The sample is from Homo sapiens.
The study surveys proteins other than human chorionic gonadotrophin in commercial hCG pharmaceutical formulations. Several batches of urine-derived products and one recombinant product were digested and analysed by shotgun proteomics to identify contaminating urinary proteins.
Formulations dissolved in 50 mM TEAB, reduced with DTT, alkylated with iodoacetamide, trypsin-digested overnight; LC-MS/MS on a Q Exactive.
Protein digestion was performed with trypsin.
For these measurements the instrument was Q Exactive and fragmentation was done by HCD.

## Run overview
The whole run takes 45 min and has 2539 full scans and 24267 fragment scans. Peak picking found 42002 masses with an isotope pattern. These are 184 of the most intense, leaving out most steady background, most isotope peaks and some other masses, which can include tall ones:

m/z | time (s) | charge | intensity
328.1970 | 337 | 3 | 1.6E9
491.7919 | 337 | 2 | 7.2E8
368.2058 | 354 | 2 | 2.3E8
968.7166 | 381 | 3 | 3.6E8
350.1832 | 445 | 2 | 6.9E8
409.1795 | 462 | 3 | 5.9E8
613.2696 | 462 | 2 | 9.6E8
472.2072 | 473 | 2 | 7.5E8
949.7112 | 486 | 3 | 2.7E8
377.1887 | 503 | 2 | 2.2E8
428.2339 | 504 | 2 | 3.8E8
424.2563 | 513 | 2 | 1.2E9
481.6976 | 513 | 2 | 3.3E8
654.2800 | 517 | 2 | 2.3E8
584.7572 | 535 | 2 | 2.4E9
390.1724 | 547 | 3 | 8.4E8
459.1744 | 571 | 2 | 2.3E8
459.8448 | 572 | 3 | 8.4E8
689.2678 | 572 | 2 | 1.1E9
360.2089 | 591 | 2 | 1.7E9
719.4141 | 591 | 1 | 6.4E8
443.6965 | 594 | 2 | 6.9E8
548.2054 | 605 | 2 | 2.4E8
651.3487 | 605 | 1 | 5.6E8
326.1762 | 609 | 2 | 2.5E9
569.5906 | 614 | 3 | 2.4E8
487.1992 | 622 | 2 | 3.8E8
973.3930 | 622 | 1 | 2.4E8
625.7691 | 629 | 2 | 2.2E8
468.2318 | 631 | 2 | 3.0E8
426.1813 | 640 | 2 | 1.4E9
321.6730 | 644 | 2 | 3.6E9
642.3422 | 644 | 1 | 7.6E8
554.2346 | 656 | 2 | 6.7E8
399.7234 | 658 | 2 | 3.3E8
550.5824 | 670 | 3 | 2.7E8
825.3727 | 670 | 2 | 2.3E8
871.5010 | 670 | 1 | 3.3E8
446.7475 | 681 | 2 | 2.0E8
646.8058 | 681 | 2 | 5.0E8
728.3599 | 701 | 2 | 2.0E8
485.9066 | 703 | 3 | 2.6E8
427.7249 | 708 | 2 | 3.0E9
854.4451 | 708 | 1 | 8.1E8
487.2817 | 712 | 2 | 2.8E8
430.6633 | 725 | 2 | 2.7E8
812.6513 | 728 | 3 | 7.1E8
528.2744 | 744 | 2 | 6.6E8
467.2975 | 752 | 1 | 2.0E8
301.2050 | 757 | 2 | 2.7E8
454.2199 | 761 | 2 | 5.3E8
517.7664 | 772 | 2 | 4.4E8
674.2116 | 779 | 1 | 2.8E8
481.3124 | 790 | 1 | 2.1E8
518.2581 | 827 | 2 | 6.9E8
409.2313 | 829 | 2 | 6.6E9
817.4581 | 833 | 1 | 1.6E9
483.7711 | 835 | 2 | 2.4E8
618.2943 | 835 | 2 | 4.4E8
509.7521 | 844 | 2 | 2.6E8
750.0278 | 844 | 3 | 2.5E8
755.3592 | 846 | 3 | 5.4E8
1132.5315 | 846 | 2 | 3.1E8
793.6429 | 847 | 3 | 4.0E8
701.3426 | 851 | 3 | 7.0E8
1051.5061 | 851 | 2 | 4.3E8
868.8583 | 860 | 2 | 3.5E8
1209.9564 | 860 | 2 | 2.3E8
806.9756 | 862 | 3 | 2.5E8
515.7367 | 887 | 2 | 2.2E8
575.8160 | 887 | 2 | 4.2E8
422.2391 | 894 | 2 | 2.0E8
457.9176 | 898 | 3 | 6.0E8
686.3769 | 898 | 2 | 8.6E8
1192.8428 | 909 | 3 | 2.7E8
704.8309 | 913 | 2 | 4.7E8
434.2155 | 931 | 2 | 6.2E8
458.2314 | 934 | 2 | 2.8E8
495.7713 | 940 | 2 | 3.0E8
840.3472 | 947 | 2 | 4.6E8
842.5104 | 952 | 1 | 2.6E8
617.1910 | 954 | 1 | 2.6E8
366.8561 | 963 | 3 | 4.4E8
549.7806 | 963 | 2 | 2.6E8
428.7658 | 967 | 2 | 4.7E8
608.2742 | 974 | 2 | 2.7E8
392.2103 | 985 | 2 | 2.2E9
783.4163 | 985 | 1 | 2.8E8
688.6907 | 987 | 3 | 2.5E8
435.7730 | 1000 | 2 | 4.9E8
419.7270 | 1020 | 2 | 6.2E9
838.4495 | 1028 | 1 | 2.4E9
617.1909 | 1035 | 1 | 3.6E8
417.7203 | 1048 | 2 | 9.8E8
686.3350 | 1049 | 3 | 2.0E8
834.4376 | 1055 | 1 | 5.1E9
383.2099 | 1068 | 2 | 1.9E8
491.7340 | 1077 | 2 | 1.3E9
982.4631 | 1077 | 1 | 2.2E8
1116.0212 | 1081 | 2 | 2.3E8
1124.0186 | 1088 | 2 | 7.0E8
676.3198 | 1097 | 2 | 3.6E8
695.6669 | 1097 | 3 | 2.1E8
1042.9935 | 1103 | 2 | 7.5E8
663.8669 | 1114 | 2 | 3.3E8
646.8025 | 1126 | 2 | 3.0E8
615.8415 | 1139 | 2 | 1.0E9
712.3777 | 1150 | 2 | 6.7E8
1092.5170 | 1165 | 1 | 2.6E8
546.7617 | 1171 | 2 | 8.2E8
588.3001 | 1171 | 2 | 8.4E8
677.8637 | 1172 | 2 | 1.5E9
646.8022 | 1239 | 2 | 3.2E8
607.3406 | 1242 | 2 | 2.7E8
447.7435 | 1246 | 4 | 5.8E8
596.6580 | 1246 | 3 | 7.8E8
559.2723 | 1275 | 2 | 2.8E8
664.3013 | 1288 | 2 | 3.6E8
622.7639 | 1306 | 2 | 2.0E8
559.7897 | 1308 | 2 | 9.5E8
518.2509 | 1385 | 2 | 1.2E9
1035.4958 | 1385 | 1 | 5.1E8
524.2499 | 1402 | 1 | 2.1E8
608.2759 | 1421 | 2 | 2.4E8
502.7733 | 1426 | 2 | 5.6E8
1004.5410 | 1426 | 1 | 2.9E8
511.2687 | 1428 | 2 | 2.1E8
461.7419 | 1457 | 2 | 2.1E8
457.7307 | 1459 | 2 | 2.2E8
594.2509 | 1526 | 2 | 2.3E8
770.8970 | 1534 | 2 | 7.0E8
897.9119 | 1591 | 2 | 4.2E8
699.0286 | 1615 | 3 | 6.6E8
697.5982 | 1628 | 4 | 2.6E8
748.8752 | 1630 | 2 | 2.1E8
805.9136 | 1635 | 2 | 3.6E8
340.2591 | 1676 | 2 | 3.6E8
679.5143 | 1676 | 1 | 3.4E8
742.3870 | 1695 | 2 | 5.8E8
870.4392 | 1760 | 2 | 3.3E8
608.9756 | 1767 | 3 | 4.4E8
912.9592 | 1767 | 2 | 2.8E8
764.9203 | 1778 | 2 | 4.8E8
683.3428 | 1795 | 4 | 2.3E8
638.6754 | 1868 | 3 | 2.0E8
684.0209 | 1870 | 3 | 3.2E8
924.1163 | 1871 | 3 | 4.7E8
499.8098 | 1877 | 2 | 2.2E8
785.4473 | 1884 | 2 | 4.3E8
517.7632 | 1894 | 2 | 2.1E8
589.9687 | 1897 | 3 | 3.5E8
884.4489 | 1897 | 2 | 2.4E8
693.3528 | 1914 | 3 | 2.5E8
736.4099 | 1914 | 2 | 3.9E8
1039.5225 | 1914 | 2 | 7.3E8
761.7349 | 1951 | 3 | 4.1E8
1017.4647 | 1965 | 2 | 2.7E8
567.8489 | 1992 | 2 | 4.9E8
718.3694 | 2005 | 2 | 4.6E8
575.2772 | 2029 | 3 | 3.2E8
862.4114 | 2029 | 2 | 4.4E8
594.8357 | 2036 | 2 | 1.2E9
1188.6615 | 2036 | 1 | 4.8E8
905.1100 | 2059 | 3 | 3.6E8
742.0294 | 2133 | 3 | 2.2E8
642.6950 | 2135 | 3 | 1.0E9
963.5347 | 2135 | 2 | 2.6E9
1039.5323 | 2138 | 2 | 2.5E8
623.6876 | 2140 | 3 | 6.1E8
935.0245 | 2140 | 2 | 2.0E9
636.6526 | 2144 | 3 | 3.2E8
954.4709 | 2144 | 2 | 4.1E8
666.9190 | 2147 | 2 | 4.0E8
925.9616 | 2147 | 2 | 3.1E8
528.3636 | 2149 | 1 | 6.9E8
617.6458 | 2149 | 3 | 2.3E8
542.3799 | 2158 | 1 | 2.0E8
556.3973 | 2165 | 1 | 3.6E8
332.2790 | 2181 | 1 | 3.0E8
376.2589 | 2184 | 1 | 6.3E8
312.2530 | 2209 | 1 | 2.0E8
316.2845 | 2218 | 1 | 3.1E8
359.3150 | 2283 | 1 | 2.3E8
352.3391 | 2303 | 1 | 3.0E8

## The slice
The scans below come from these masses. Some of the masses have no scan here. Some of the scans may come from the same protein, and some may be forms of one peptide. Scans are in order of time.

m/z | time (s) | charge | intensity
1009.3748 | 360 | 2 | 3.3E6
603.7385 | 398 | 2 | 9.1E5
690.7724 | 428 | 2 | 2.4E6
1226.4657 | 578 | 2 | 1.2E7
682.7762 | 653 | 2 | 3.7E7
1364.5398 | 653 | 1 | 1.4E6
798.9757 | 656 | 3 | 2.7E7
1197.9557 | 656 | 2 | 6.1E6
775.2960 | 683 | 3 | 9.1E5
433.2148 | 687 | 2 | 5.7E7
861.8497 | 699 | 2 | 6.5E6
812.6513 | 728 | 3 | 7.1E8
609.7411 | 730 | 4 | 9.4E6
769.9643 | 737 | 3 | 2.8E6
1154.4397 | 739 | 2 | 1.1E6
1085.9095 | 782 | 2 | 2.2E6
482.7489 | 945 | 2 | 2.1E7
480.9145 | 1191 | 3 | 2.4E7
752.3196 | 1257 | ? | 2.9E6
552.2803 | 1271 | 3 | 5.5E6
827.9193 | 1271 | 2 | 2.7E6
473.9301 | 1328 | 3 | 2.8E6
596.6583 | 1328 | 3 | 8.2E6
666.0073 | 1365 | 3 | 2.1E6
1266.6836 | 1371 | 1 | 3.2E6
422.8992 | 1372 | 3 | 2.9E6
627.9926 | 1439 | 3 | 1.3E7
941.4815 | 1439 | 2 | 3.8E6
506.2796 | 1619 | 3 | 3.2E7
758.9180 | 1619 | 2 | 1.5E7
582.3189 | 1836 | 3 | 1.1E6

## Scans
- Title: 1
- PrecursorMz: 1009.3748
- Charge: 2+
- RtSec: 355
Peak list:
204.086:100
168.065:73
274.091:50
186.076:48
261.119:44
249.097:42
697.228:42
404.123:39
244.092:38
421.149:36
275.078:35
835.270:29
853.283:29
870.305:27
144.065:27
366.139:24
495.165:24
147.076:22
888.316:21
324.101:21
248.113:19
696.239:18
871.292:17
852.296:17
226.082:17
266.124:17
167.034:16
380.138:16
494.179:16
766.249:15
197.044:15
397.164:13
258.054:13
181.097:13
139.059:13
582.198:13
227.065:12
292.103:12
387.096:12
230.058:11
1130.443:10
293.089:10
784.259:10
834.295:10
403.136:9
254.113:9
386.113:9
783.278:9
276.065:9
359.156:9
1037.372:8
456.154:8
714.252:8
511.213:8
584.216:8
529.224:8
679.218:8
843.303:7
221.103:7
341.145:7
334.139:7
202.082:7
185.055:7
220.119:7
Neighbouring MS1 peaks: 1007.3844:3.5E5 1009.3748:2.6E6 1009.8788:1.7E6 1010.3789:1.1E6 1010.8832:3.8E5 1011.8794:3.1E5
Likeliest peptide: QHMDSDSSPSSSSTYC(+57.02)NQ, fairly high
Identified fragments: y1 = 147.076, y2-NH3 = 244.092, b2-H2O = 248.113, b2-NH3 = 249.097, y2 = 261.119, b2 = 266.124, int. C(+57.02)N = 275.078, int. YC(+57.02) = 324.101, int. SSPS = 359.156, b3-NH3 = 380.138, b3 = 397.164, y3-H2O = 403.136, y3-NH3 = 404.123, y3 = 421.149, b4-H2O = 494.179, b4-NH3 = 495.165, b5-NH3 = 582.198, y4 = 584.216, b6-H2O = 696.239, b6-NH3 = 697.228, b6 = 714.252, b7-H2O = 783.278, b7-NH3 = 784.259, b8-H2O = 870.305, b8-NH3 = 871.292, b8 = 888.316, y10 = 1130.443

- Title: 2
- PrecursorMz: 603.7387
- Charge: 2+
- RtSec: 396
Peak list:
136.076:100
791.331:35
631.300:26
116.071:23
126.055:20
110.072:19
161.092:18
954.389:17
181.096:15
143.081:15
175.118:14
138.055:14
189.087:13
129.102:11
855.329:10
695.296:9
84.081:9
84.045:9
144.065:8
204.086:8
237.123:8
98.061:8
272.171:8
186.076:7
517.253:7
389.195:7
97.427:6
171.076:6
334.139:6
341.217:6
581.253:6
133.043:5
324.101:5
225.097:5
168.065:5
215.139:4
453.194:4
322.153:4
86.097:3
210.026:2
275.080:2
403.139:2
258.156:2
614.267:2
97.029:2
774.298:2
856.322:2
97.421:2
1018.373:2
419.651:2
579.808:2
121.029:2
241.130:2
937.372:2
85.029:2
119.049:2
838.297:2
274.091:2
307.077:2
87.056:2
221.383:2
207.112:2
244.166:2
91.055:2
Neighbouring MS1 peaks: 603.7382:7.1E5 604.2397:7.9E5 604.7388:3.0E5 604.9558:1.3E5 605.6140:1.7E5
Likeliest peptide: STYC(+57.02)NQMM(+15.99)R, fairly high; or STYC(+57.02)NQM(+15.99)MR, very low
The site of the modification is ambiguous.
Identified fragments, assuming the first: imm Q-NH3 = 84.045, imm N = 87.056, imm C(cam) = 133.043, imm Y = 136.076, a2 = 161.092, b2-H2O = 171.076, y1 = 175.118, b2 = 189.087, y2-CH4SO = 258.156, y2 = 322.153, b3-H2O = 334.139, y3-CH4SO = 389.195, int. C(+57.02)NQ = 403.139, y6-NH3^2 = 419.651, y3 = 453.194, y4-CH4SO = 517.253, y4 = 581.253, y5-CH4SO = 631.300, y5 = 695.296, y6-CH4SO = 791.331, y6-NH3 = 838.297, y6 = 855.329, y7-CH4SO = 954.389

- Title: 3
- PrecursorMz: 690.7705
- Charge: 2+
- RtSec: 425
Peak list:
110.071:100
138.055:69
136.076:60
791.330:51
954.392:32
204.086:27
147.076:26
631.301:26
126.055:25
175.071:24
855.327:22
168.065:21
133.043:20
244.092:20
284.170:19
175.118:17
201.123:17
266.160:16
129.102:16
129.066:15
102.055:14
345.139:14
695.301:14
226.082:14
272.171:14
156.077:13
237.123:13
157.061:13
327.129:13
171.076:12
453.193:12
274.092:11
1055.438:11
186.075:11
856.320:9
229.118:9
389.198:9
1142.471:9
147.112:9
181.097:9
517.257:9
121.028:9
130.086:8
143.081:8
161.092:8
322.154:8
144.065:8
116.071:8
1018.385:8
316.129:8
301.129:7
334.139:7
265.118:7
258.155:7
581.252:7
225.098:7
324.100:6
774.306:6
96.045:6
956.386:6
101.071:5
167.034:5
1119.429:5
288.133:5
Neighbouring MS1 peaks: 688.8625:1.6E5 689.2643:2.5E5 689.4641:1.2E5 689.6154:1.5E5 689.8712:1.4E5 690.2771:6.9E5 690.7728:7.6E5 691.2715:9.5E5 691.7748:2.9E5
Relative to scan 2, this peptide measures about 174.06 Da heavier. The peaks in common include that scan's y1, y2, y3, y4, y5 and y6.
Likeliest peptide: SSSTYC(+57.02)NQMM(+15.99)R, fairly high; or SSSTYC(+57.02)NQM(+15.99)MR, very low
The site of the modification is ambiguous.
Identified fragments, assuming the first: imm Q = 101.071, imm C(cam) = 133.043, imm Y = 136.076, a2 = 147.076, b2-H2O = 157.061, b2 = 175.071, y1 = 175.118, b3-H2O = 244.092, y2-CH4SO = 258.155, y2 = 322.154, b4-H2O = 345.139, y3-CH4SO = 389.198, y3 = 453.193, y4-CH4SO = 517.257, y4 = 581.252, y5-CH4SO = 631.301, y5 = 695.301, y6-CH4SO = 791.330, y6 = 855.327, y7-CH4SO = 954.392, y7 = 1018.385, y8-CH4SO = 1055.438, y8 = 1119.429, y9-CH4SO = 1142.471

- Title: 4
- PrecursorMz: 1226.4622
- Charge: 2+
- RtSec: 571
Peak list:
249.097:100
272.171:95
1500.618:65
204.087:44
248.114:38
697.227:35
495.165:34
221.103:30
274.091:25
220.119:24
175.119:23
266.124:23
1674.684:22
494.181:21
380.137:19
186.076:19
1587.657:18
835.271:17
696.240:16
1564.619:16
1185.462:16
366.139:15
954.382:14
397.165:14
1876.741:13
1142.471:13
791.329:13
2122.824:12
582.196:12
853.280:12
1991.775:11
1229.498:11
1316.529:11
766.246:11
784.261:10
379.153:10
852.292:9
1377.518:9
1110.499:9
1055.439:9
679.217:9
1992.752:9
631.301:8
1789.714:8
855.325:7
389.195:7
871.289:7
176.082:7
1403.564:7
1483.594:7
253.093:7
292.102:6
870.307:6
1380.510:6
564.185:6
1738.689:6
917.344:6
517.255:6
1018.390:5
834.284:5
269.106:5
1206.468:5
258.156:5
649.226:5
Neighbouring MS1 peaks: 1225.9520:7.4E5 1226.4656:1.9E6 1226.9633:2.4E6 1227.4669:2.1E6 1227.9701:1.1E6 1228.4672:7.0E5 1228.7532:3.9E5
Likeliest peptide: QHMDSDSSPSSSSTYC(+57.02)NQM(+15.99)MR, low; or QHMDSDSSPSSSSTYC(+57.02)NQMM(+15.99)R, low
The site of the modification is ambiguous.
Identified fragments, assuming the first: y1 = 175.119, b2-H2O = 248.114, b2-NH3 = 249.097, b2 = 266.124, b3-H2O = 379.153, b3-NH3 = 380.137, y3-CH4SO = 389.195, b3 = 397.165, b4-H2O = 494.181, b4-NH3 = 495.165, y4-CH4SO = 517.255, b5-NH3 = 582.196, y5-CH4SO = 631.301, b6-H2O = 696.240, b6-NH3 = 697.227, b7-NH3 = 784.261, y6-CH4SO = 791.329, y6 = 855.325, b8-H2O = 870.307, b8-NH3 = 871.289, y7 = 1018.390, y8-CH4SO = 1055.439, y9-CH4SO = 1142.471, y9 = 1206.468, y10-CH4SO = 1229.498, y11-CH4SO = 1316.529, y12-CH4SO = 1403.564, y13-CH4SO = 1500.618, y13 = 1564.619, y14-CH4SO = 1587.657, y15-CH4SO = 1674.684, y15 = 1738.689, y16-CH4SO = 1789.714, y17-CH4SO = 1876.741, y18-CH4SO = 1991.775

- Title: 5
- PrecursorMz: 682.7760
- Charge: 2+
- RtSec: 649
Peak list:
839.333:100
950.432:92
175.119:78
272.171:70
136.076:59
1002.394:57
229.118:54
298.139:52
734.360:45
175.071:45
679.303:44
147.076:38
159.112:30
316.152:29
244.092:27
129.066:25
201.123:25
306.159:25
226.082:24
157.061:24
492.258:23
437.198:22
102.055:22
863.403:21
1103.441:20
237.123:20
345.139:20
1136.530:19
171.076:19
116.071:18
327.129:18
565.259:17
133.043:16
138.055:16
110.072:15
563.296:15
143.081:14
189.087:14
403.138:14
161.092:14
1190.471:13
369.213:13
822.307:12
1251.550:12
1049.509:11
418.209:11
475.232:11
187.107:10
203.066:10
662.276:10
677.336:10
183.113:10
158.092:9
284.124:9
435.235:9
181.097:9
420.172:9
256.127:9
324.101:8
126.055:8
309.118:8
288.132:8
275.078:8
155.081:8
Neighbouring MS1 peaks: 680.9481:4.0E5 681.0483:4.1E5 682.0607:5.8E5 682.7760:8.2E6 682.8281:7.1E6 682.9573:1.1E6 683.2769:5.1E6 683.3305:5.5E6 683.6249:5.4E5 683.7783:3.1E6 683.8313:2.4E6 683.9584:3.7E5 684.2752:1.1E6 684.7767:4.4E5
Against scan 3, this peptide measures about 15.99 Da lighter. The peaks in common include scan 3's b2 and y1. Shifted by that mass: that scan's y2 to 306.159, y3 to 437.198, y4 to 565.259, y5 to 679.303, y6 to 839.333.
Likeliest peptide: SSSTYC(+57.02)NQMMR, high
Identified fragments: imm C(cam) = 133.043, imm Y = 136.076, a2 = 147.076, b2-H2O = 157.061, y1-NH3 = 158.092, int. ST-CO = 161.092, int. ST-H2O = 171.076, b2 = 175.071, y1 = 175.119, int. ST = 189.087, b3-H2O = 244.092, int. C(+57.02)N = 275.078, y2 = 306.159, int. YC(+57.02) = 324.101, b4-H2O = 345.139, int. C(+57.02)NQ = 403.138, y6^2 = 420.172, y3 = 437.198, y4 = 565.259, y5-NH3 = 662.276, y5 = 679.303, y6-NH3 = 822.307, y6 = 839.333, y7 = 1002.394, y8 = 1103.441, y9 = 1190.471

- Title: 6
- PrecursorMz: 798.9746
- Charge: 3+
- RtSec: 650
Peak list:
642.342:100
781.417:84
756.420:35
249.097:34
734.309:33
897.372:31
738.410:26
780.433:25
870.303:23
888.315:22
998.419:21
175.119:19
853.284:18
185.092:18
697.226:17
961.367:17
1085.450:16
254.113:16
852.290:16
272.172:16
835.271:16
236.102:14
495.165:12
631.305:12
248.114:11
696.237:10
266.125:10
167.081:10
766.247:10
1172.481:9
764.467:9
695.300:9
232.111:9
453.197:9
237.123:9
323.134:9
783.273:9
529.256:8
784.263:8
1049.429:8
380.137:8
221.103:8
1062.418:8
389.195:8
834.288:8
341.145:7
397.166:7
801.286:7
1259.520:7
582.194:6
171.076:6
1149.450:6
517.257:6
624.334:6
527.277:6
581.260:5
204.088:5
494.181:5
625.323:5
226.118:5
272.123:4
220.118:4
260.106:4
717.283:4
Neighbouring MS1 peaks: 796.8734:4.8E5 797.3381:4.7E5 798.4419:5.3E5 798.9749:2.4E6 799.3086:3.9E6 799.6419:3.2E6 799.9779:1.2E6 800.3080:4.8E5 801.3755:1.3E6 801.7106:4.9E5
Relative to scan 3, this peptide measures about 1014.38 Da heavier. Shared peaks include scan 3's y1, y3, y4 and y5.
Likeliest peptide: QHMDSDSSPSSSSTYCNQMM(+15.99)R, low; or QHMDSDSSPSSSSTYCNQM(+15.99)MR, low
The site of the modification is ambiguous.
Identified fragments, assuming the first: y1 = 175.119, b2-H2O = 248.114, b2-NH3 = 249.097, int. SSP-H2O = 254.113, b2 = 266.125, int. SSP = 272.123, b3-NH3 = 380.137, y3-CH4SO = 389.195, b3 = 397.166, y3 = 453.197, b4-H2O = 494.181, b4-NH3 = 495.165, y4-CH4SO = 517.257, y4 = 581.260, b5-NH3 = 582.194, y5 = 695.300, b6-H2O = 696.237, b6-NH3 = 697.226, y6-CH4SO = 734.309, b7-H2O = 783.273, b7-NH3 = 784.263, b7 = 801.286, b8-H2O = 870.303, b8 = 888.315, y7-CH4SO = 897.372, y7 = 961.367, y8-CH4SO = 998.419, y8 = 1062.418, y9-CH4SO = 1085.450, y9 = 1149.450, y10-CH4SO = 1172.481, y11-CH4SO = 1259.520

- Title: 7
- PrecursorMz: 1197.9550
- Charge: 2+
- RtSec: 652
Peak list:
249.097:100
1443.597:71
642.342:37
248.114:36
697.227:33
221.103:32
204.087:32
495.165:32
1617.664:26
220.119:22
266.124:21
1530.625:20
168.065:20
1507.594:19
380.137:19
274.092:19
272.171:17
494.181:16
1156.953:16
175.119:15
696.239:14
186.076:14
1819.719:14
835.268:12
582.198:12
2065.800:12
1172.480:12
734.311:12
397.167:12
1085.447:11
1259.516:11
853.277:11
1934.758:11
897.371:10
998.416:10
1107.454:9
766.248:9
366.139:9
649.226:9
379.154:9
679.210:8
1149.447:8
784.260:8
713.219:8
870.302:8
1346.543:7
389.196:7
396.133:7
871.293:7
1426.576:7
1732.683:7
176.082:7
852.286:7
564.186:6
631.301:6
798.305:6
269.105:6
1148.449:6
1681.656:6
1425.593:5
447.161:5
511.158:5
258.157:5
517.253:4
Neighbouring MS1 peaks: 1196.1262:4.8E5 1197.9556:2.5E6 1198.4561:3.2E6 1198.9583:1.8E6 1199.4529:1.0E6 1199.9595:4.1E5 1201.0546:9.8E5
Likeliest peptide: QHMDSDSSPSSSSTYCNQM(+15.99)MR, low; or QHMDSDSSPSSSSTYCNQMM(+15.99)R, low
The site of the modification is ambiguous.
Identified fragments, assuming the first: y1 = 175.119, b2-H2O = 248.114, b2-NH3 = 249.097, b2 = 266.124, b3-H2O = 379.154, b3-NH3 = 380.137, y3-CH4SO = 389.196, b3 = 397.167, b4-H2O = 494.181, b4-NH3 = 495.165, y4-CH4SO = 517.253, b5-NH3 = 582.198, y5-CH4SO = 631.301, b6-H2O = 696.239, b6-NH3 = 697.227, y6-CH4SO = 734.311, b7-NH3 = 784.260, y6 = 798.305, b8-H2O = 870.302, b8-NH3 = 871.293, y7-CH4SO = 897.371, y8-CH4SO = 998.416, y9-CH4SO = 1085.447, y9 = 1149.447, y10-CH4SO = 1172.480, y11-CH4SO = 1259.516, y12-CH4SO = 1346.543, y13-CH4SO = 1443.597, y13 = 1507.594, y14-CH4SO = 1530.625, y15-CH4SO = 1617.664, y15 = 1681.656, y16-CH4SO = 1732.683, y17-CH4SO = 1819.719, y18-CH4SO = 1934.758

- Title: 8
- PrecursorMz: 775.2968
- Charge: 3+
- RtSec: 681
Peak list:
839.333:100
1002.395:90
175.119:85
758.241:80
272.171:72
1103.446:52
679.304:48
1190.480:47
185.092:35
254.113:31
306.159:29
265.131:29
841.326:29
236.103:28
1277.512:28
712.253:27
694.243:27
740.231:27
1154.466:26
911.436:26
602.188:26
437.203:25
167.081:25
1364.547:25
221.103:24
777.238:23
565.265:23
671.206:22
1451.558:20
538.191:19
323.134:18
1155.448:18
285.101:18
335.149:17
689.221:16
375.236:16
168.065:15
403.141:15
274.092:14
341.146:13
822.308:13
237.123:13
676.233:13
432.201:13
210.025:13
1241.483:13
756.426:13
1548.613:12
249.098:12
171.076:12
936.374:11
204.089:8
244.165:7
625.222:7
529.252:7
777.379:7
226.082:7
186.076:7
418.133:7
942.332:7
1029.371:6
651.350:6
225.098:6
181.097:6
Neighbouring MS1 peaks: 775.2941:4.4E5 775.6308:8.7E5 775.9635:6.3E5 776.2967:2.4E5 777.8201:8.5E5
Relative to scan 5, the neutral mass is about 959.33 Da heavier. Recurring here: scan 5's y2, y3, y4, y5, y6, y7, y8 and y9.
Likeliest peptide: HM(+15.99)DSDSSPSSSSTYC(+57.02)NQMMR, high
Identified fragments: int. SP-H2O = 167.081, y1 = 175.119, int. SP = 185.092, b2-CH4SO = 221.103, b2 = 285.101, y2 = 306.159, int. C(+57.02)NQ = 403.141, y3 = 437.203, b5-CH4SO = 538.191, y4 = 565.265, b5 = 602.188, b6-CH4SO = 625.222, b6-H2O = 671.206, y5 = 679.304, b6 = 689.221, b7-CH4SO = 712.253, b7-H2O = 758.241, y6-NH3 = 822.308, y6 = 839.333, b9-H2O = 942.332, y7 = 1002.395, b10-H2O = 1029.371, y8 = 1103.446, y9 = 1190.480, y10 = 1277.512, y11 = 1364.547, y12 = 1451.558, y13 = 1548.613

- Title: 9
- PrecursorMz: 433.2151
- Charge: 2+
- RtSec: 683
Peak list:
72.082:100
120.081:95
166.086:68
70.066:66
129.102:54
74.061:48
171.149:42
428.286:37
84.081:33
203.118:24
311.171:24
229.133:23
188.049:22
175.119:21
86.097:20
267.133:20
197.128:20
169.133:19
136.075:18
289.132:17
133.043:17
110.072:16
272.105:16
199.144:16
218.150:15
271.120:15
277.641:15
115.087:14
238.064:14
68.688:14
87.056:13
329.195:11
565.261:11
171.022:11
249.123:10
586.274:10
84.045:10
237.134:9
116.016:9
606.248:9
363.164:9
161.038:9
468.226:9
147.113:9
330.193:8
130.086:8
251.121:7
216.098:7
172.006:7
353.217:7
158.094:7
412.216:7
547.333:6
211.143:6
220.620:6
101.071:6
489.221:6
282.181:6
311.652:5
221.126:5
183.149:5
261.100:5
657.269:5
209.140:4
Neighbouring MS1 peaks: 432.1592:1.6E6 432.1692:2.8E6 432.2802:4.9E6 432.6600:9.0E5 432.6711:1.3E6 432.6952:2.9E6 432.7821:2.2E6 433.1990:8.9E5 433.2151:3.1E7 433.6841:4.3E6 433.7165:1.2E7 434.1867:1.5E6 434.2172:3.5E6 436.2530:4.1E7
Likeliest peptide: C(+57.02)KPVNTF, medium
Identified fragments: imm P = 70.066, imm V = 72.082, imm T = 74.061, imm K-NH3 = 84.081, imm N = 87.056, imm F = 120.081, a1 = 133.043, y1 = 166.086, y2-H2O = 249.123, y2 = 267.133, b2-H2O = 271.120, b2-NH3 = 272.105, b2 = 289.132, int. PVN = 311.171, y3-H2O = 363.164, int. PVNT = 412.216, b4-NH3 = 468.226

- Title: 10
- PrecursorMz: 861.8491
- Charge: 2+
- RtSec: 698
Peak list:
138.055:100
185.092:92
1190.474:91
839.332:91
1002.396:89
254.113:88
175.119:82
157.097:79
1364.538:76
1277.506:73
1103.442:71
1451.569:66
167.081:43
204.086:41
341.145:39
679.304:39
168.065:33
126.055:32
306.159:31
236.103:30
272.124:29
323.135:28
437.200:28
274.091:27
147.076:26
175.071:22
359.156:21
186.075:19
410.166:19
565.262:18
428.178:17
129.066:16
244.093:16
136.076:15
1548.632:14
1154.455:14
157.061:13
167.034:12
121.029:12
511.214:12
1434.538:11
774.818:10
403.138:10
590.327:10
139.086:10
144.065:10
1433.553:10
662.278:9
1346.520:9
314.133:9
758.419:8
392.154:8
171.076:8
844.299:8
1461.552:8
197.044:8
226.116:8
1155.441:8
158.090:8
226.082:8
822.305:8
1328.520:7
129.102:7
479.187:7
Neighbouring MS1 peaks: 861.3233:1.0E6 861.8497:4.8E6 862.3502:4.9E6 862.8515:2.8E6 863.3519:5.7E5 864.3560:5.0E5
Compared with scan 5, the neutral mass is about 358.15 Da heavier. Recurring here: that scan's y2, y3, y4, y5, y6, y7, y8 and y9.
Likeliest peptide: SSPSSSSTYC(+57.02)NQMMR, high
Identified fragments: imm Y = 136.076, a2 = 147.076, b2-H2O = 157.061, int. SP-CO = 157.097, y1-NH3 = 158.090, int. SP-H2O = 167.081, b2 = 175.071, y1 = 175.119, int. SP = 185.092, b3-H2O = 254.113, b3 = 272.124, y2 = 306.159, b4-H2O = 341.145, b4 = 359.156, int. C(+57.02)NQ = 403.138, b5-H2O = 428.178, y3 = 437.200, y4 = 565.262, y5-NH3 = 662.278, y5 = 679.304, y13^2 = 774.818, y6-NH3 = 822.305, y6 = 839.332, y7 = 1002.396, y8 = 1103.442, y9 = 1190.474, y10 = 1277.506, y11-H2O = 1346.520, y11 = 1364.538, y12-H2O = 1433.553, y12-NH3 = 1434.538, y12 = 1451.569, y13 = 1548.632

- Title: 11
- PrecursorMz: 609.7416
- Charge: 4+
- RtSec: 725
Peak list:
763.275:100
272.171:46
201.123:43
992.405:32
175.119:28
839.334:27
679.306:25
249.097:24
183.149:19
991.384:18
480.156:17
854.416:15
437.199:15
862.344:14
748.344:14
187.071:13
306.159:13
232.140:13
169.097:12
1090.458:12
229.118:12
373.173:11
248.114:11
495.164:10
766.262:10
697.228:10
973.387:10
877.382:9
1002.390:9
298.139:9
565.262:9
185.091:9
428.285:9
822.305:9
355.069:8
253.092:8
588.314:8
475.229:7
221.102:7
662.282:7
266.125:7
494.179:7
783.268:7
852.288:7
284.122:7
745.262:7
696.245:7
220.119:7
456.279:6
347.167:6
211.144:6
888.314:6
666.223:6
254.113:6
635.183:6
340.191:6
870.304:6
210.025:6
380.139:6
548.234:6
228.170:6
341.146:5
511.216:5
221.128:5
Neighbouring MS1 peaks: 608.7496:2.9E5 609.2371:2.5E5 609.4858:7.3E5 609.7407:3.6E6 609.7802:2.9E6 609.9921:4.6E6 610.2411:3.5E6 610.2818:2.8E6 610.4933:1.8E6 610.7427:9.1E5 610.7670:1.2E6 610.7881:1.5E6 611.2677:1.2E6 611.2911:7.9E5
Relative to scan 1, the neutral mass is about 418.20 Da heavier. Recurring here: that scan's b2 and b8. Shifted by that mass: that scan's y2 to 679.306 (y5 here), y3 to 839.334 (y6 here).
Likeliest peptide: QHMDSDSSPSSSSTYC(+57.02)NQMMR, fairly high
Identified fragments: y1 = 175.119, b2-H2O = 248.114, b2-NH3 = 249.097, b2 = 266.125, y2 = 306.159, b3-NH3 = 380.139, y3 = 437.199, b4-H2O = 494.179, b4-NH3 = 495.164, y4-NH3 = 548.234, y4 = 565.262, y5-NH3 = 662.282, y5 = 679.306, b6-H2O = 696.245, b6-NH3 = 697.228, b7-H2O = 783.268, y6-NH3 = 822.305, y6 = 839.334, b8-H2O = 870.304, b8 = 888.314, y7 = 1002.390

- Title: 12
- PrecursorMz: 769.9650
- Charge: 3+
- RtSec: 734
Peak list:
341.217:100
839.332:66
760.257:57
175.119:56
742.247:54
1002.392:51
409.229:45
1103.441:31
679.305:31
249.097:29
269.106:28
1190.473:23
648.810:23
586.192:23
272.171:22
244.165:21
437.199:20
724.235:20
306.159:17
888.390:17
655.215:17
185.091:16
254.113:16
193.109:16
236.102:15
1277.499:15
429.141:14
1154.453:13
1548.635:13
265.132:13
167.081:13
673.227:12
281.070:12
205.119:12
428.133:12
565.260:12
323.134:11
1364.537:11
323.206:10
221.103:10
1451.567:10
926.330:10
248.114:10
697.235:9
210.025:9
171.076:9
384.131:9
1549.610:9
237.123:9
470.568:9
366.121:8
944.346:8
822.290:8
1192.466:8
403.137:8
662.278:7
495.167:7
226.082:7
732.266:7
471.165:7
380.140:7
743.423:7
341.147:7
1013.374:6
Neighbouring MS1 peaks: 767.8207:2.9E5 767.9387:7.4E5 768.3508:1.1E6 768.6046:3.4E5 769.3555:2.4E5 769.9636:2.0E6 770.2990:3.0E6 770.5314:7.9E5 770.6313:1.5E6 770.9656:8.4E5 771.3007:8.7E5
Relative to scan 8, this peptide measures about 16.00 Da lighter. Recurring here: scan 8's y6, y7, y8, y9, y10, y11, y12 and y13. Shifted by that mass: scan 8's b2 to 269.106, b5 to 586.192, b6 to 673.227.
Likeliest peptide: HMDSDSSPSSSSTYC(+57.02)NQMMR, high
Identified fragments: int. SP-H2O = 167.081, y1 = 175.119, int. SP = 185.091, b2 = 269.106, y2 = 306.159, b3-H2O = 366.121, b3 = 384.131, int. C(+57.02)NQ = 403.137, y3 = 437.199, b4 = 471.165, y4 = 565.260, b5 = 586.192, b6-H2O = 655.215, y5-NH3 = 662.278, b6 = 673.227, y5 = 679.305, b7-H2O = 742.247, b7 = 760.257, y6 = 839.332, b9-H2O = 926.330, b9 = 944.346, y7 = 1002.392, y8 = 1103.441, y9 = 1190.473, y10 = 1277.499, y11 = 1364.537, y12 = 1451.567, y13 = 1548.635

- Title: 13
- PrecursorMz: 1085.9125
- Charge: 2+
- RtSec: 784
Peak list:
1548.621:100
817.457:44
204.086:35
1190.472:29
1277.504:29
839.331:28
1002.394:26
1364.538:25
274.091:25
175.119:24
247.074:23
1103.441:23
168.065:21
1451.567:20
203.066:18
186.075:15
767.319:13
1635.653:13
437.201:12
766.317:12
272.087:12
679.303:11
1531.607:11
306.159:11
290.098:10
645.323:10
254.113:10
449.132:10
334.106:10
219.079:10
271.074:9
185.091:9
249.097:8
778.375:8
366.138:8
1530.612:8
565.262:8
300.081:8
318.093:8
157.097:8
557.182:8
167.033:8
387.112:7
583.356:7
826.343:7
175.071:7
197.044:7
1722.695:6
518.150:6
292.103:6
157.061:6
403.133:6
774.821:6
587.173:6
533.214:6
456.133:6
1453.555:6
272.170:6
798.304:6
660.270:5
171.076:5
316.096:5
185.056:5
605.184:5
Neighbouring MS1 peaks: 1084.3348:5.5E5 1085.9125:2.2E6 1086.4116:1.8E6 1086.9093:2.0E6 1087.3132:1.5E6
Compared with scan 12, the neutral mass is about 137.06 Da lighter. Recurring here: scan 12's y6, y7, y8, y9, y10, y11, y12 and y13. Moved by the same mass: that scan's b3 to 247.074 (b2 here), b4 to 334.106 (b3 here), b5 to 449.132 (b4 here).
Likeliest peptide: MDSDSSPSSSSTYC(+57.02)NQMMR, high
Identified fragments: int. SS-H2O = 157.061, int. SP-CO = 157.097, int. SS = 175.071, y1 = 175.119, int. DS-H2O = 185.056, int. SP = 185.091, int. DS = 203.066, a2 = 219.079, b2 = 247.074, int. SDS-H2O = 272.087, int. SDS = 290.098, int. DSD-H2O = 300.081, y2 = 306.159, b3-H2O = 316.096, int. DSD = 318.093, b3 = 334.106, y3 = 437.201, b4 = 449.132, b5-H2O = 518.150, y4 = 565.262, b6-H2O = 605.184, y5 = 679.303, y13^2 = 774.821, y6 = 839.331, y7 = 1002.394, y8 = 1103.441, y9 = 1190.472, y10 = 1277.504, y11 = 1364.538, y12 = 1451.567, y13-H2O = 1530.612, y13-NH3 = 1531.607, y13 = 1548.621, y14 = 1635.653, y15 = 1722.695

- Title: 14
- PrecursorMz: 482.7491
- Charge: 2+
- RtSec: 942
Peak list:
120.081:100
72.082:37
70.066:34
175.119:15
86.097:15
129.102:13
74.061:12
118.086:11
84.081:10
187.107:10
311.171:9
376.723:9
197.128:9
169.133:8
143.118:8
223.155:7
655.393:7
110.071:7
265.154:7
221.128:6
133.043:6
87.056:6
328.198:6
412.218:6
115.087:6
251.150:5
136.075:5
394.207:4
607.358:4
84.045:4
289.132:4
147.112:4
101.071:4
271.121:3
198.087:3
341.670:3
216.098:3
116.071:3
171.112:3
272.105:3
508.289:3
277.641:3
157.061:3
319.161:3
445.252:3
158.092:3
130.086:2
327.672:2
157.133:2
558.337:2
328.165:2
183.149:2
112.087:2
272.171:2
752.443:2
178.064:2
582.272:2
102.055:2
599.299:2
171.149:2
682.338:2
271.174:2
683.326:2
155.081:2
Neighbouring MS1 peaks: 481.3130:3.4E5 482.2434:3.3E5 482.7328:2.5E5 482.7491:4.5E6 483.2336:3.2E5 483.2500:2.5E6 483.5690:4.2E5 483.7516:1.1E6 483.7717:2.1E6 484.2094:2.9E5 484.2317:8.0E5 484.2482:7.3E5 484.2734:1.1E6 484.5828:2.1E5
Likeliest peptide: C(+57.02)KPVNTFV, low
Identified fragments: imm P = 70.066, imm V = 72.082, imm T = 74.061, imm K-NH3 = 84.081, imm N = 87.056, y1 = 118.086, imm F = 120.081, a1 = 133.043, int. PV-CO = 169.133, int. PV = 197.128, int. NT-H2O = 198.087, int. NT = 216.098, y2 = 265.154, b2-H2O = 271.121, b2-NH3 = 272.105, b2 = 289.132, int. PVN = 311.171, b6-H2O^2 = 341.670, int. PVNT = 412.218, b5-NH3 = 582.272, b5 = 599.299, b6-H2O = 682.338, b6-NH3 = 683.326

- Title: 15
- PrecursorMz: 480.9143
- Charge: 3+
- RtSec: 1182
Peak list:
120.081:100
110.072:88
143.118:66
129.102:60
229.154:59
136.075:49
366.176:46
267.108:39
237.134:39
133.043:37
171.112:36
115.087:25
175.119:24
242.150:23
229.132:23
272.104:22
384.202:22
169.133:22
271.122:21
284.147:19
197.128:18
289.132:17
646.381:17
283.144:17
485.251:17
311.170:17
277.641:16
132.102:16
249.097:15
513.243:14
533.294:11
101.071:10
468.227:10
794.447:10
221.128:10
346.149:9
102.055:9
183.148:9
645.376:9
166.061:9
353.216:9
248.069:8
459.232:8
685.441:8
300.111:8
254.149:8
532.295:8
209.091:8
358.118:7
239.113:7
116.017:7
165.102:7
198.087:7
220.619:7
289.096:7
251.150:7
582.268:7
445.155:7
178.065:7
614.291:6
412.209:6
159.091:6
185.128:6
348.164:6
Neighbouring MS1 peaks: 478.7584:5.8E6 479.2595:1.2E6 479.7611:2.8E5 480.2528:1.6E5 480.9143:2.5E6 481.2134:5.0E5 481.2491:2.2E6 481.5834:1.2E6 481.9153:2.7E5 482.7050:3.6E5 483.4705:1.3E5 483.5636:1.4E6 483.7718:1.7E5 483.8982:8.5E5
Likeliest peptide: C(+57.02)KPVNTFVHEPL, low
Identified fragments: imm E = 102.055, imm H = 110.072, imm F = 120.081, y1 = 132.102, a1 = 133.043, y2 = 229.154, b2-H2O = 271.122, b2-NH3 = 272.104, b2 = 289.132, int. PVN = 311.170, int. VHE-H2O = 348.164, int. VHE = 366.176, int. FVH = 384.202, b4-NH3 = 468.227, b4 = 485.251, int. FVHE = 513.243, b5-NH3 = 582.268

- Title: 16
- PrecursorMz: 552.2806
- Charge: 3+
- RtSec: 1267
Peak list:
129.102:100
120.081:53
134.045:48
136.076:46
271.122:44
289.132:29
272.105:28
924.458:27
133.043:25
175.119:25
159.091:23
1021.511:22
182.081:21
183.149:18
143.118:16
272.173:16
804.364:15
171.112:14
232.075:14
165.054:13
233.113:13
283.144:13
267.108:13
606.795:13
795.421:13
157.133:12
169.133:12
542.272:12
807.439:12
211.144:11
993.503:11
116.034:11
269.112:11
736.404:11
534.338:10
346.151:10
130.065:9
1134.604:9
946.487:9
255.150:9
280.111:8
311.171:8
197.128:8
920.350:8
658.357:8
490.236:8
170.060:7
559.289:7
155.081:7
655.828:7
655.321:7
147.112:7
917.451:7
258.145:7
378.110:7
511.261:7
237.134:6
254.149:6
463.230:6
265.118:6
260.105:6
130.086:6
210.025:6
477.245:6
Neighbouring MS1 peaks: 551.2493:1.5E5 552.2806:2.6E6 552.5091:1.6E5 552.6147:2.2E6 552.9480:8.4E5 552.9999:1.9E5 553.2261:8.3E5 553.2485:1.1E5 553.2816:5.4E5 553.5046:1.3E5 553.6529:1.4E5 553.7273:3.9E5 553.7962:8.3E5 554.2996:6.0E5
Likeliest peptide: C(+57.02)KPVNTFVHEPLVD, fairly high
Identified fragments: y1-H2O = 116.034, imm F = 120.081, a1 = 133.043, y1 = 134.045, y2 = 233.113, b2-H2O = 271.122, b2-NH3 = 272.105, b2 = 289.132, int. PVN = 311.171, int. VHEP = 463.230, int. HEPL = 477.245, b9^2 = 542.272, int. PVNTF = 559.289, b10^2 = 606.795, b11^2 = 655.321, b11^2 isotope = 655.828, int. PVNTFV = 658.357, b8 = 946.487

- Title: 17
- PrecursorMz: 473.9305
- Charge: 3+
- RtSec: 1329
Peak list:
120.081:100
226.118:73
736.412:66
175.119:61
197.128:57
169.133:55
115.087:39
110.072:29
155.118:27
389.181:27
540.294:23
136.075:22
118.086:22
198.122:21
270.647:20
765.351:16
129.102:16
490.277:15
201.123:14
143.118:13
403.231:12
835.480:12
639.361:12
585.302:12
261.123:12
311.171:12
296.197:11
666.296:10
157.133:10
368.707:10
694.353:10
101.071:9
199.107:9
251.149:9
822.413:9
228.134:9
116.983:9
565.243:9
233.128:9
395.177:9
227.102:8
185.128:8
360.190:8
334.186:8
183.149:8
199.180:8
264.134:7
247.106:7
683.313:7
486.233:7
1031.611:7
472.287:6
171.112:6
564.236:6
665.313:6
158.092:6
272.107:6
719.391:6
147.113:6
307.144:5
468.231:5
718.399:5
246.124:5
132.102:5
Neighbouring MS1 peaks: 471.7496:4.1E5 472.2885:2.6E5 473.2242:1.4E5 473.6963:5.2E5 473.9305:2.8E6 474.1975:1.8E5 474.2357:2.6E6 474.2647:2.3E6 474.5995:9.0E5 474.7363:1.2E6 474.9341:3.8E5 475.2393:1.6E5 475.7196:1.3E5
Likeliest peptide: PQYPVVPVHLDR, high
Identified fragments: imm Q = 101.071, imm H = 110.072, imm Y = 136.075, y1-NH3 = 158.092, int. PV-CO = 169.133, y1 = 175.119, int. PV = 197.128, a2 = 198.122, b2 = 226.118, int. YP-CO = 233.128, int. HL = 251.149, int. YP = 261.123, y4^2 = 270.647, int. PVV = 296.197, int. PVH = 334.186, y6-NH3^2 = 360.190, y6^2 = 368.707, b3 = 389.181, y3 = 403.231, b4-H2O = 468.231, b4 = 486.233, y4 = 540.294, b5 = 585.302, y5 = 639.361, y6-H2O = 718.399, y6-NH3 = 719.391, y6 = 736.412, y7 = 835.480, y9 = 1031.611

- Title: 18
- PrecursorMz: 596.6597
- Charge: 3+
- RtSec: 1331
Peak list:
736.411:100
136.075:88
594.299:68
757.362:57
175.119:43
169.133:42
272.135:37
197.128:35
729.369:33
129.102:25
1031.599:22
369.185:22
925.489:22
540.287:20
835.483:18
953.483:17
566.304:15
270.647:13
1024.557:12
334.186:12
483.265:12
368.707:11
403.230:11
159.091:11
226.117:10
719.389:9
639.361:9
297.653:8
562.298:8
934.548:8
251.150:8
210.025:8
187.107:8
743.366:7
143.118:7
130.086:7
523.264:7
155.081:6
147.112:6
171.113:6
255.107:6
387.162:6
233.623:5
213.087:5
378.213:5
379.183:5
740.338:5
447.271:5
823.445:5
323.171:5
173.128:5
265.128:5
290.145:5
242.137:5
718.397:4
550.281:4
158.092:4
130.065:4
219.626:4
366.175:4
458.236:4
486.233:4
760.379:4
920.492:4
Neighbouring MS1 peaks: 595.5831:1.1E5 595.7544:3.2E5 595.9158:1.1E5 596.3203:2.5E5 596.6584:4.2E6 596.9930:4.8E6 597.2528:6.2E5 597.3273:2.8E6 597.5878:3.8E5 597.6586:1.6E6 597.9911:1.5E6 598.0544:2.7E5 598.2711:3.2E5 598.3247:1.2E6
Compared with scan 17, the neutral mass is about 368.19 Da heavier. The two peak together, so the shorter may have broken off the longer in the ion source. The peaks in common include that scan's y3, y4, y4^2, y5, y6, y6^2, y7 and y9. Moved by the same mass: that scan's b2 to 594.299 (b5 here), b3 to 757.362 (b6 here), b5 to 953.483 (b8 here).
Likeliest peptide: RDPPQYPVVPVHLDR, high
Identified fragments: imm Y = 136.075, y1-NH3 = 158.092, int. PV-CO = 169.133, y1 = 175.119, int. PV = 197.128, int. DP = 213.087, int. PQ = 226.117, b4^2 = 233.623, int. HL = 251.150, b2-NH3 = 255.107, y4^2 = 270.647, b2 = 272.135, y2 = 290.145, b5^2 = 297.653, int. PPQ = 323.171, int. PVH = 334.186, int. HLD = 366.175, y6^2 = 368.707, b3 = 369.185, b6^2 = 379.183, y3 = 403.230, int. PVHL = 447.271, int. PPQY = 486.233, y4-NH3 = 523.264, y4 = 540.287, int. PVHLD = 562.298, b10-H2O^2 = 566.304, b5 = 594.299, y5 = 639.361, y6-H2O = 718.397, y6-NH3 = 719.389, a6 = 729.369, y6 = 736.411, b6-NH3 = 740.338, b6 = 757.362, y7 = 835.483, a8 = 925.489, y8 = 934.548, b8 = 953.483, y9 = 1031.599

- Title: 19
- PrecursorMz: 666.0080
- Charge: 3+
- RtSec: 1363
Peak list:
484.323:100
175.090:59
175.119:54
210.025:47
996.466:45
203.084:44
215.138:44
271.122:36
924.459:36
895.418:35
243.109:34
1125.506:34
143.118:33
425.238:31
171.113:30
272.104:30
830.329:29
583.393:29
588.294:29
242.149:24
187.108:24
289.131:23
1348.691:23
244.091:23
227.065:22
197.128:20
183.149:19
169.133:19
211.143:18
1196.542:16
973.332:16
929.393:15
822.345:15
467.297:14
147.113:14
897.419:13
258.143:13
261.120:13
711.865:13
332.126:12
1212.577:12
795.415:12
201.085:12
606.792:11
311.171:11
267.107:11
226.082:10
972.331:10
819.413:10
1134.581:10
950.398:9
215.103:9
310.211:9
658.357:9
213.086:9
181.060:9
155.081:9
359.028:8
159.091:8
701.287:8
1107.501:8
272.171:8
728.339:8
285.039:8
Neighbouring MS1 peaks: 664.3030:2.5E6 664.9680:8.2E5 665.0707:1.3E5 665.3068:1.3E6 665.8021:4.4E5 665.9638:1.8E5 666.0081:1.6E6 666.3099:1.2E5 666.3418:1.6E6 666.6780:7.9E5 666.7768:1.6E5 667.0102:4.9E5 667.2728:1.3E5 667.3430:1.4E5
Likeliest peptide: C(+57.02)KPVNTFVHEPLVDVQN, medium
Identified fragments: y2-H2O = 243.109, y2-NH3 = 244.091, y2 = 261.120, b2-H2O = 271.122, b2-NH3 = 272.104, b2 = 289.131, b10^2 = 606.792, b12^2 = 711.865, b10 = 1212.577

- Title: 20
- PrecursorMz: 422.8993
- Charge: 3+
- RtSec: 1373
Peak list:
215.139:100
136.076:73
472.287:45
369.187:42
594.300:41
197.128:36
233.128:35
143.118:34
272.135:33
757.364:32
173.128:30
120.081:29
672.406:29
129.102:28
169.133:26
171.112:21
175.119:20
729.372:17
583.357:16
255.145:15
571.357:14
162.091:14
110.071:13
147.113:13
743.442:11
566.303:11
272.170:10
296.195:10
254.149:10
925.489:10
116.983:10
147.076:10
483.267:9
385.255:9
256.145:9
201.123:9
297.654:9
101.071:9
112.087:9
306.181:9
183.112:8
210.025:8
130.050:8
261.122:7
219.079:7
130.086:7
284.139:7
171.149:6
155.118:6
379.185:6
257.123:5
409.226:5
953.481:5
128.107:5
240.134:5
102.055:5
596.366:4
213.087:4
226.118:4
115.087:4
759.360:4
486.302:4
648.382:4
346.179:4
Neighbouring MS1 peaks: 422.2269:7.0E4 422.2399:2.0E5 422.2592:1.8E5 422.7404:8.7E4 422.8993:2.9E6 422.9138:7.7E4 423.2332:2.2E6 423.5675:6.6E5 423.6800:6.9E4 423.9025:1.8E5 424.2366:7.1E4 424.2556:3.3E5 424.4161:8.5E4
Against scan 18, the neutral mass is about 521.28 Da lighter. Recurring here: that scan's b2, b3, b5, b5^2, b6, b6^2 and b8.
Likeliest peptide: RDPPQYPVVPV, high
Identified fragments: imm Q = 101.071, imm R-NH3 = 112.087, imm Y = 136.076, y2-H2O = 197.128, y2 = 215.139, b2 = 272.135, y3-H2O = 296.195, b5^2 = 297.654, b3 = 369.187, b6^2 = 379.185, b10-H2O^2 = 566.303, b5 = 594.300, a6 = 729.372, b6 = 757.364, a8 = 925.489, b8 = 953.481

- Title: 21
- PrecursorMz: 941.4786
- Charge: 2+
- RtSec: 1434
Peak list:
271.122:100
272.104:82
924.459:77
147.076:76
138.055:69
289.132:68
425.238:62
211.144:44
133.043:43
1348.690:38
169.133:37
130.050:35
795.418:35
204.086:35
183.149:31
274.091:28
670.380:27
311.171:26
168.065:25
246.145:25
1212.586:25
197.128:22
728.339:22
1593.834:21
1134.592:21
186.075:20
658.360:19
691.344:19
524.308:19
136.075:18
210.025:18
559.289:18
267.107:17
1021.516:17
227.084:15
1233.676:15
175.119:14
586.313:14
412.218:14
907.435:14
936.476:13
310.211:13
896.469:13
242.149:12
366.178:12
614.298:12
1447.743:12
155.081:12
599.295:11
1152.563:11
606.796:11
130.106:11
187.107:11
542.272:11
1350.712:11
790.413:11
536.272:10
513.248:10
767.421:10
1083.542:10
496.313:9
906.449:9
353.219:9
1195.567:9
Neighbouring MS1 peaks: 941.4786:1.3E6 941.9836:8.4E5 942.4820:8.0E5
Relative to scan 16, the neutral mass is about 227.12 Da heavier. Shared peaks include scan 16's b2, b9^2 and b10^2.
Likeliest peptide: C(+57.02)KPVNTFVHEPLVDVQ, fairly high
Identified fragments: y1-NH3 = 130.050, a1 = 133.043, y1 = 147.076, y2 = 246.145, b2-H2O = 271.122, b2-NH3 = 272.104, b2 = 289.132, int. PLV = 310.211, int. PVN = 311.171, int. VHE = 366.178, int. PVNT = 412.218, int. PLVD = 425.238, int. FVHE = 513.248, int. PLVDV = 524.308, b9^2 = 542.272, int. PVNTF = 559.289, b5 = 599.295, b10^2 = 606.796, y6 = 670.380, y8 = 936.476, b9 = 1083.542, b10-NH3 = 1195.567, b10 = 1212.586, y14 = 1593.834

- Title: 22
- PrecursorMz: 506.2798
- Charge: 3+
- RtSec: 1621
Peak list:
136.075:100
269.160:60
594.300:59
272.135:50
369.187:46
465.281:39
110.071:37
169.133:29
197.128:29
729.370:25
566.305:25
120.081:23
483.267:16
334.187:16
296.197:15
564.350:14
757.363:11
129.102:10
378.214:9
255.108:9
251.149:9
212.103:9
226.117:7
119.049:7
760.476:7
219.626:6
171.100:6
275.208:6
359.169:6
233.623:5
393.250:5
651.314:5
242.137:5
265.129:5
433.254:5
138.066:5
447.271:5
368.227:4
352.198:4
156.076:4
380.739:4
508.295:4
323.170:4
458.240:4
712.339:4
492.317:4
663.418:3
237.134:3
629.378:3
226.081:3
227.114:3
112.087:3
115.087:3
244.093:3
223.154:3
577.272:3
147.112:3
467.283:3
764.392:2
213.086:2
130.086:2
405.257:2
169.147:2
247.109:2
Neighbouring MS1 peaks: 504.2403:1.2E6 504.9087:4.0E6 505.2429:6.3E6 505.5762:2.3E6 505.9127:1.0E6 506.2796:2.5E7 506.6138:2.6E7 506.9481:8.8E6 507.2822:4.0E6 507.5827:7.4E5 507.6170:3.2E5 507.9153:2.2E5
Compared with scan 20, this peptide measures about 250.14 Da heavier. The peaks in common include scan 20's b2, b3, b5 and b6. Shifted by that mass: scan 20's y2 to 465.281 (y4 here).
Likeliest peptide: RDPPQYPVVPVHL, high
Identified fragments: imm H = 110.071, imm R-NH3 = 112.087, imm Y = 136.075, int. PV-CO = 169.133, int. PV = 197.128, int. DP = 213.086, int. PQ = 226.117, b4^2 = 233.623, int. VH = 237.134, y2-H2O = 251.149, b2-NH3 = 255.108, y2 = 269.160, b2 = 272.135, int. PVV = 296.197, int. PPQ = 323.170, int. PVH = 334.187, y3 = 368.227, b3 = 369.187, y7^2 = 380.739, int. PVVP = 393.250, int. VPVH = 433.254, y4-H2O = 447.271, y4 = 465.281, int. PVVPV = 492.317, y5 = 564.350, b10-H2O^2 = 566.305, b5-NH3 = 577.272, b5 = 594.300, int. PVVPVH = 629.378, y6 = 663.418, a6 = 729.370, b6 = 757.363, y7 = 760.476

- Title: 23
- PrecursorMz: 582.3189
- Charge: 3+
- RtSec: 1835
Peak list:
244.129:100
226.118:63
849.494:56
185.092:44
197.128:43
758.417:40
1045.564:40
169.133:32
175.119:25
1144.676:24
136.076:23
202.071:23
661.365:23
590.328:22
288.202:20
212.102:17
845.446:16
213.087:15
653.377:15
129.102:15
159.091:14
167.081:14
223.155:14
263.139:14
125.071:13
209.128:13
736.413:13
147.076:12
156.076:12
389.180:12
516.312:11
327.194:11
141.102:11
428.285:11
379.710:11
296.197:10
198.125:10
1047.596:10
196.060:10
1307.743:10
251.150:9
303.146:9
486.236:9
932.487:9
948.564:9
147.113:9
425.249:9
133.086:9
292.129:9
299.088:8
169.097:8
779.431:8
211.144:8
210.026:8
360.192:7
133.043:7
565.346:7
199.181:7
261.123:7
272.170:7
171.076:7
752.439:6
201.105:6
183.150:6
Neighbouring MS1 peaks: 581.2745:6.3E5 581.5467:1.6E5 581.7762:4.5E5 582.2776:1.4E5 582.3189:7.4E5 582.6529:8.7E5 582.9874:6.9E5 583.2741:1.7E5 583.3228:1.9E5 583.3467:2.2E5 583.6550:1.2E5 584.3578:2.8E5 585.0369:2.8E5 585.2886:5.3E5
Likeliest peptide: DPPQYPVVPVHLDRI, high
Identified fragments: imm Y = 136.076, a2 = 185.092, b2 = 213.087, y2 = 288.202, b3-H2O = 292.129, int. PVV = 296.197, y5^2 = 327.194, int. YPV = 360.192, int. PQY = 389.180, y7^2 = 425.249, int. PPQY = 486.236, y4 = 516.312, y5 = 653.377, y6 = 752.439, y13-NH3^2 = 758.417, y7 = 849.494, y8 = 948.564, y10 = 1144.676, y11 = 1307.743

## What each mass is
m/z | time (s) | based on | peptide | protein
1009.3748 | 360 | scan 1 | QHMDSDSSPSSSSTYC(+57.02)NQ | RNASE1
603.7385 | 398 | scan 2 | STYC(+57.02)NQMM(+15.99)R (site uncertain) | RNASE1
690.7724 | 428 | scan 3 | SSSTYC(+57.02)NQMM(+15.99)R (site uncertain) | RNASE1
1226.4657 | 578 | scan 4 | QHMDSDSSPSSSSTYC(+57.02)NQM(+15.99)MR (site uncertain) | RNASE1
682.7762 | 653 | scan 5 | SSSTYC(+57.02)NQMMR | RNASE1
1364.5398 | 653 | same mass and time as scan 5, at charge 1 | SSSTYC(+57.02)NQMMR | RNASE1
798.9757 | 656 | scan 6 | QHMDSDSSPSSSSTYCNQMM(+15.99)R (site uncertain) | RNASE1
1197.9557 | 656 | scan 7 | QHMDSDSSPSSSSTYCNQM(+15.99)MR (site uncertain) | RNASE1
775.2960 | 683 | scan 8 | HM(+15.99)DSDSSPSSSSTYC(+57.02)NQMMR | RNASE1
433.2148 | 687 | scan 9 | C(+57.02)KPVNTF (uncertain) | RNASE1, if the peptide is right
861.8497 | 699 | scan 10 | SSPSSSSTYC(+57.02)NQMMR | RNASE1
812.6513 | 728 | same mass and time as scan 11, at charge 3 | QHMDSDSSPSSSSTYC(+57.02)NQMMR | RNASE1
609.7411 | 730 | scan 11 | QHMDSDSSPSSSSTYC(+57.02)NQMMR | RNASE1
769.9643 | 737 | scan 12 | HMDSDSSPSSSSTYC(+57.02)NQMMR | RNASE1
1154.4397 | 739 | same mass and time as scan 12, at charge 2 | HMDSDSSPSSSSTYC(+57.02)NQMMR | RNASE1
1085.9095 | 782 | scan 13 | MDSDSSPSSSSTYC(+57.02)NQMMR | RNASE1
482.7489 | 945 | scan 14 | C(+57.02)KPVNTFV (uncertain) | RNASE1, if the peptide is right
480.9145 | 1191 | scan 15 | C(+57.02)KPVNTFVHEPL (uncertain) | RNASE1, if the peptide is right
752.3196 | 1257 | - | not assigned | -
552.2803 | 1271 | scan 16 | C(+57.02)KPVNTFVHEPLVD | RNASE1
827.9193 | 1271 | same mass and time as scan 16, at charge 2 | C(+57.02)KPVNTFVHEPLVD | RNASE1
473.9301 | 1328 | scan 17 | PQYPVVPVHLDR | RNASE2
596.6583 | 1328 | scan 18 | RDPPQYPVVPVHLDR | RNASE2
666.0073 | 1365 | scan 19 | C(+57.02)KPVNTFVHEPLVDVQN (uncertain) | RNASE1, if the peptide is right
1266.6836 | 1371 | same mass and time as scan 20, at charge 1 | RDPPQYPVVPV | RNASE2
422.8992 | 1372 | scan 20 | RDPPQYPVVPV | RNASE2
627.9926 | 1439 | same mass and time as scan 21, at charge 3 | C(+57.02)KPVNTFVHEPLVDVQ | RNASE1
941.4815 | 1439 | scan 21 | C(+57.02)KPVNTFVHEPLVDVQ | RNASE1
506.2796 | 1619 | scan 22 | RDPPQYPVVPVHL | RNASE2
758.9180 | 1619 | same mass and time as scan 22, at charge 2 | RDPPQYPVVPVHL | RNASE2
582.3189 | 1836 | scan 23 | DPPQYPVVPVHLDRI | RNASE2

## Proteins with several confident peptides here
- Scans 1, 2, 3, 4, 5, 6, 7, 8, 10, 11, 12, 13, 16 and 21: 9 peptides of Ribonuclease pancreatic (RNASE1, P07998). These scans cover residues 39-59 and 68-83 of its 156 residues. Scans 9, 14, 15 and 19 may belong here too.
- Scans 17, 18, 20, 22 and 23: 5 peptides of Non-secretory ribonuclease (RNASE2, P10153). These scans cover residues 145-160 of its 161 residues.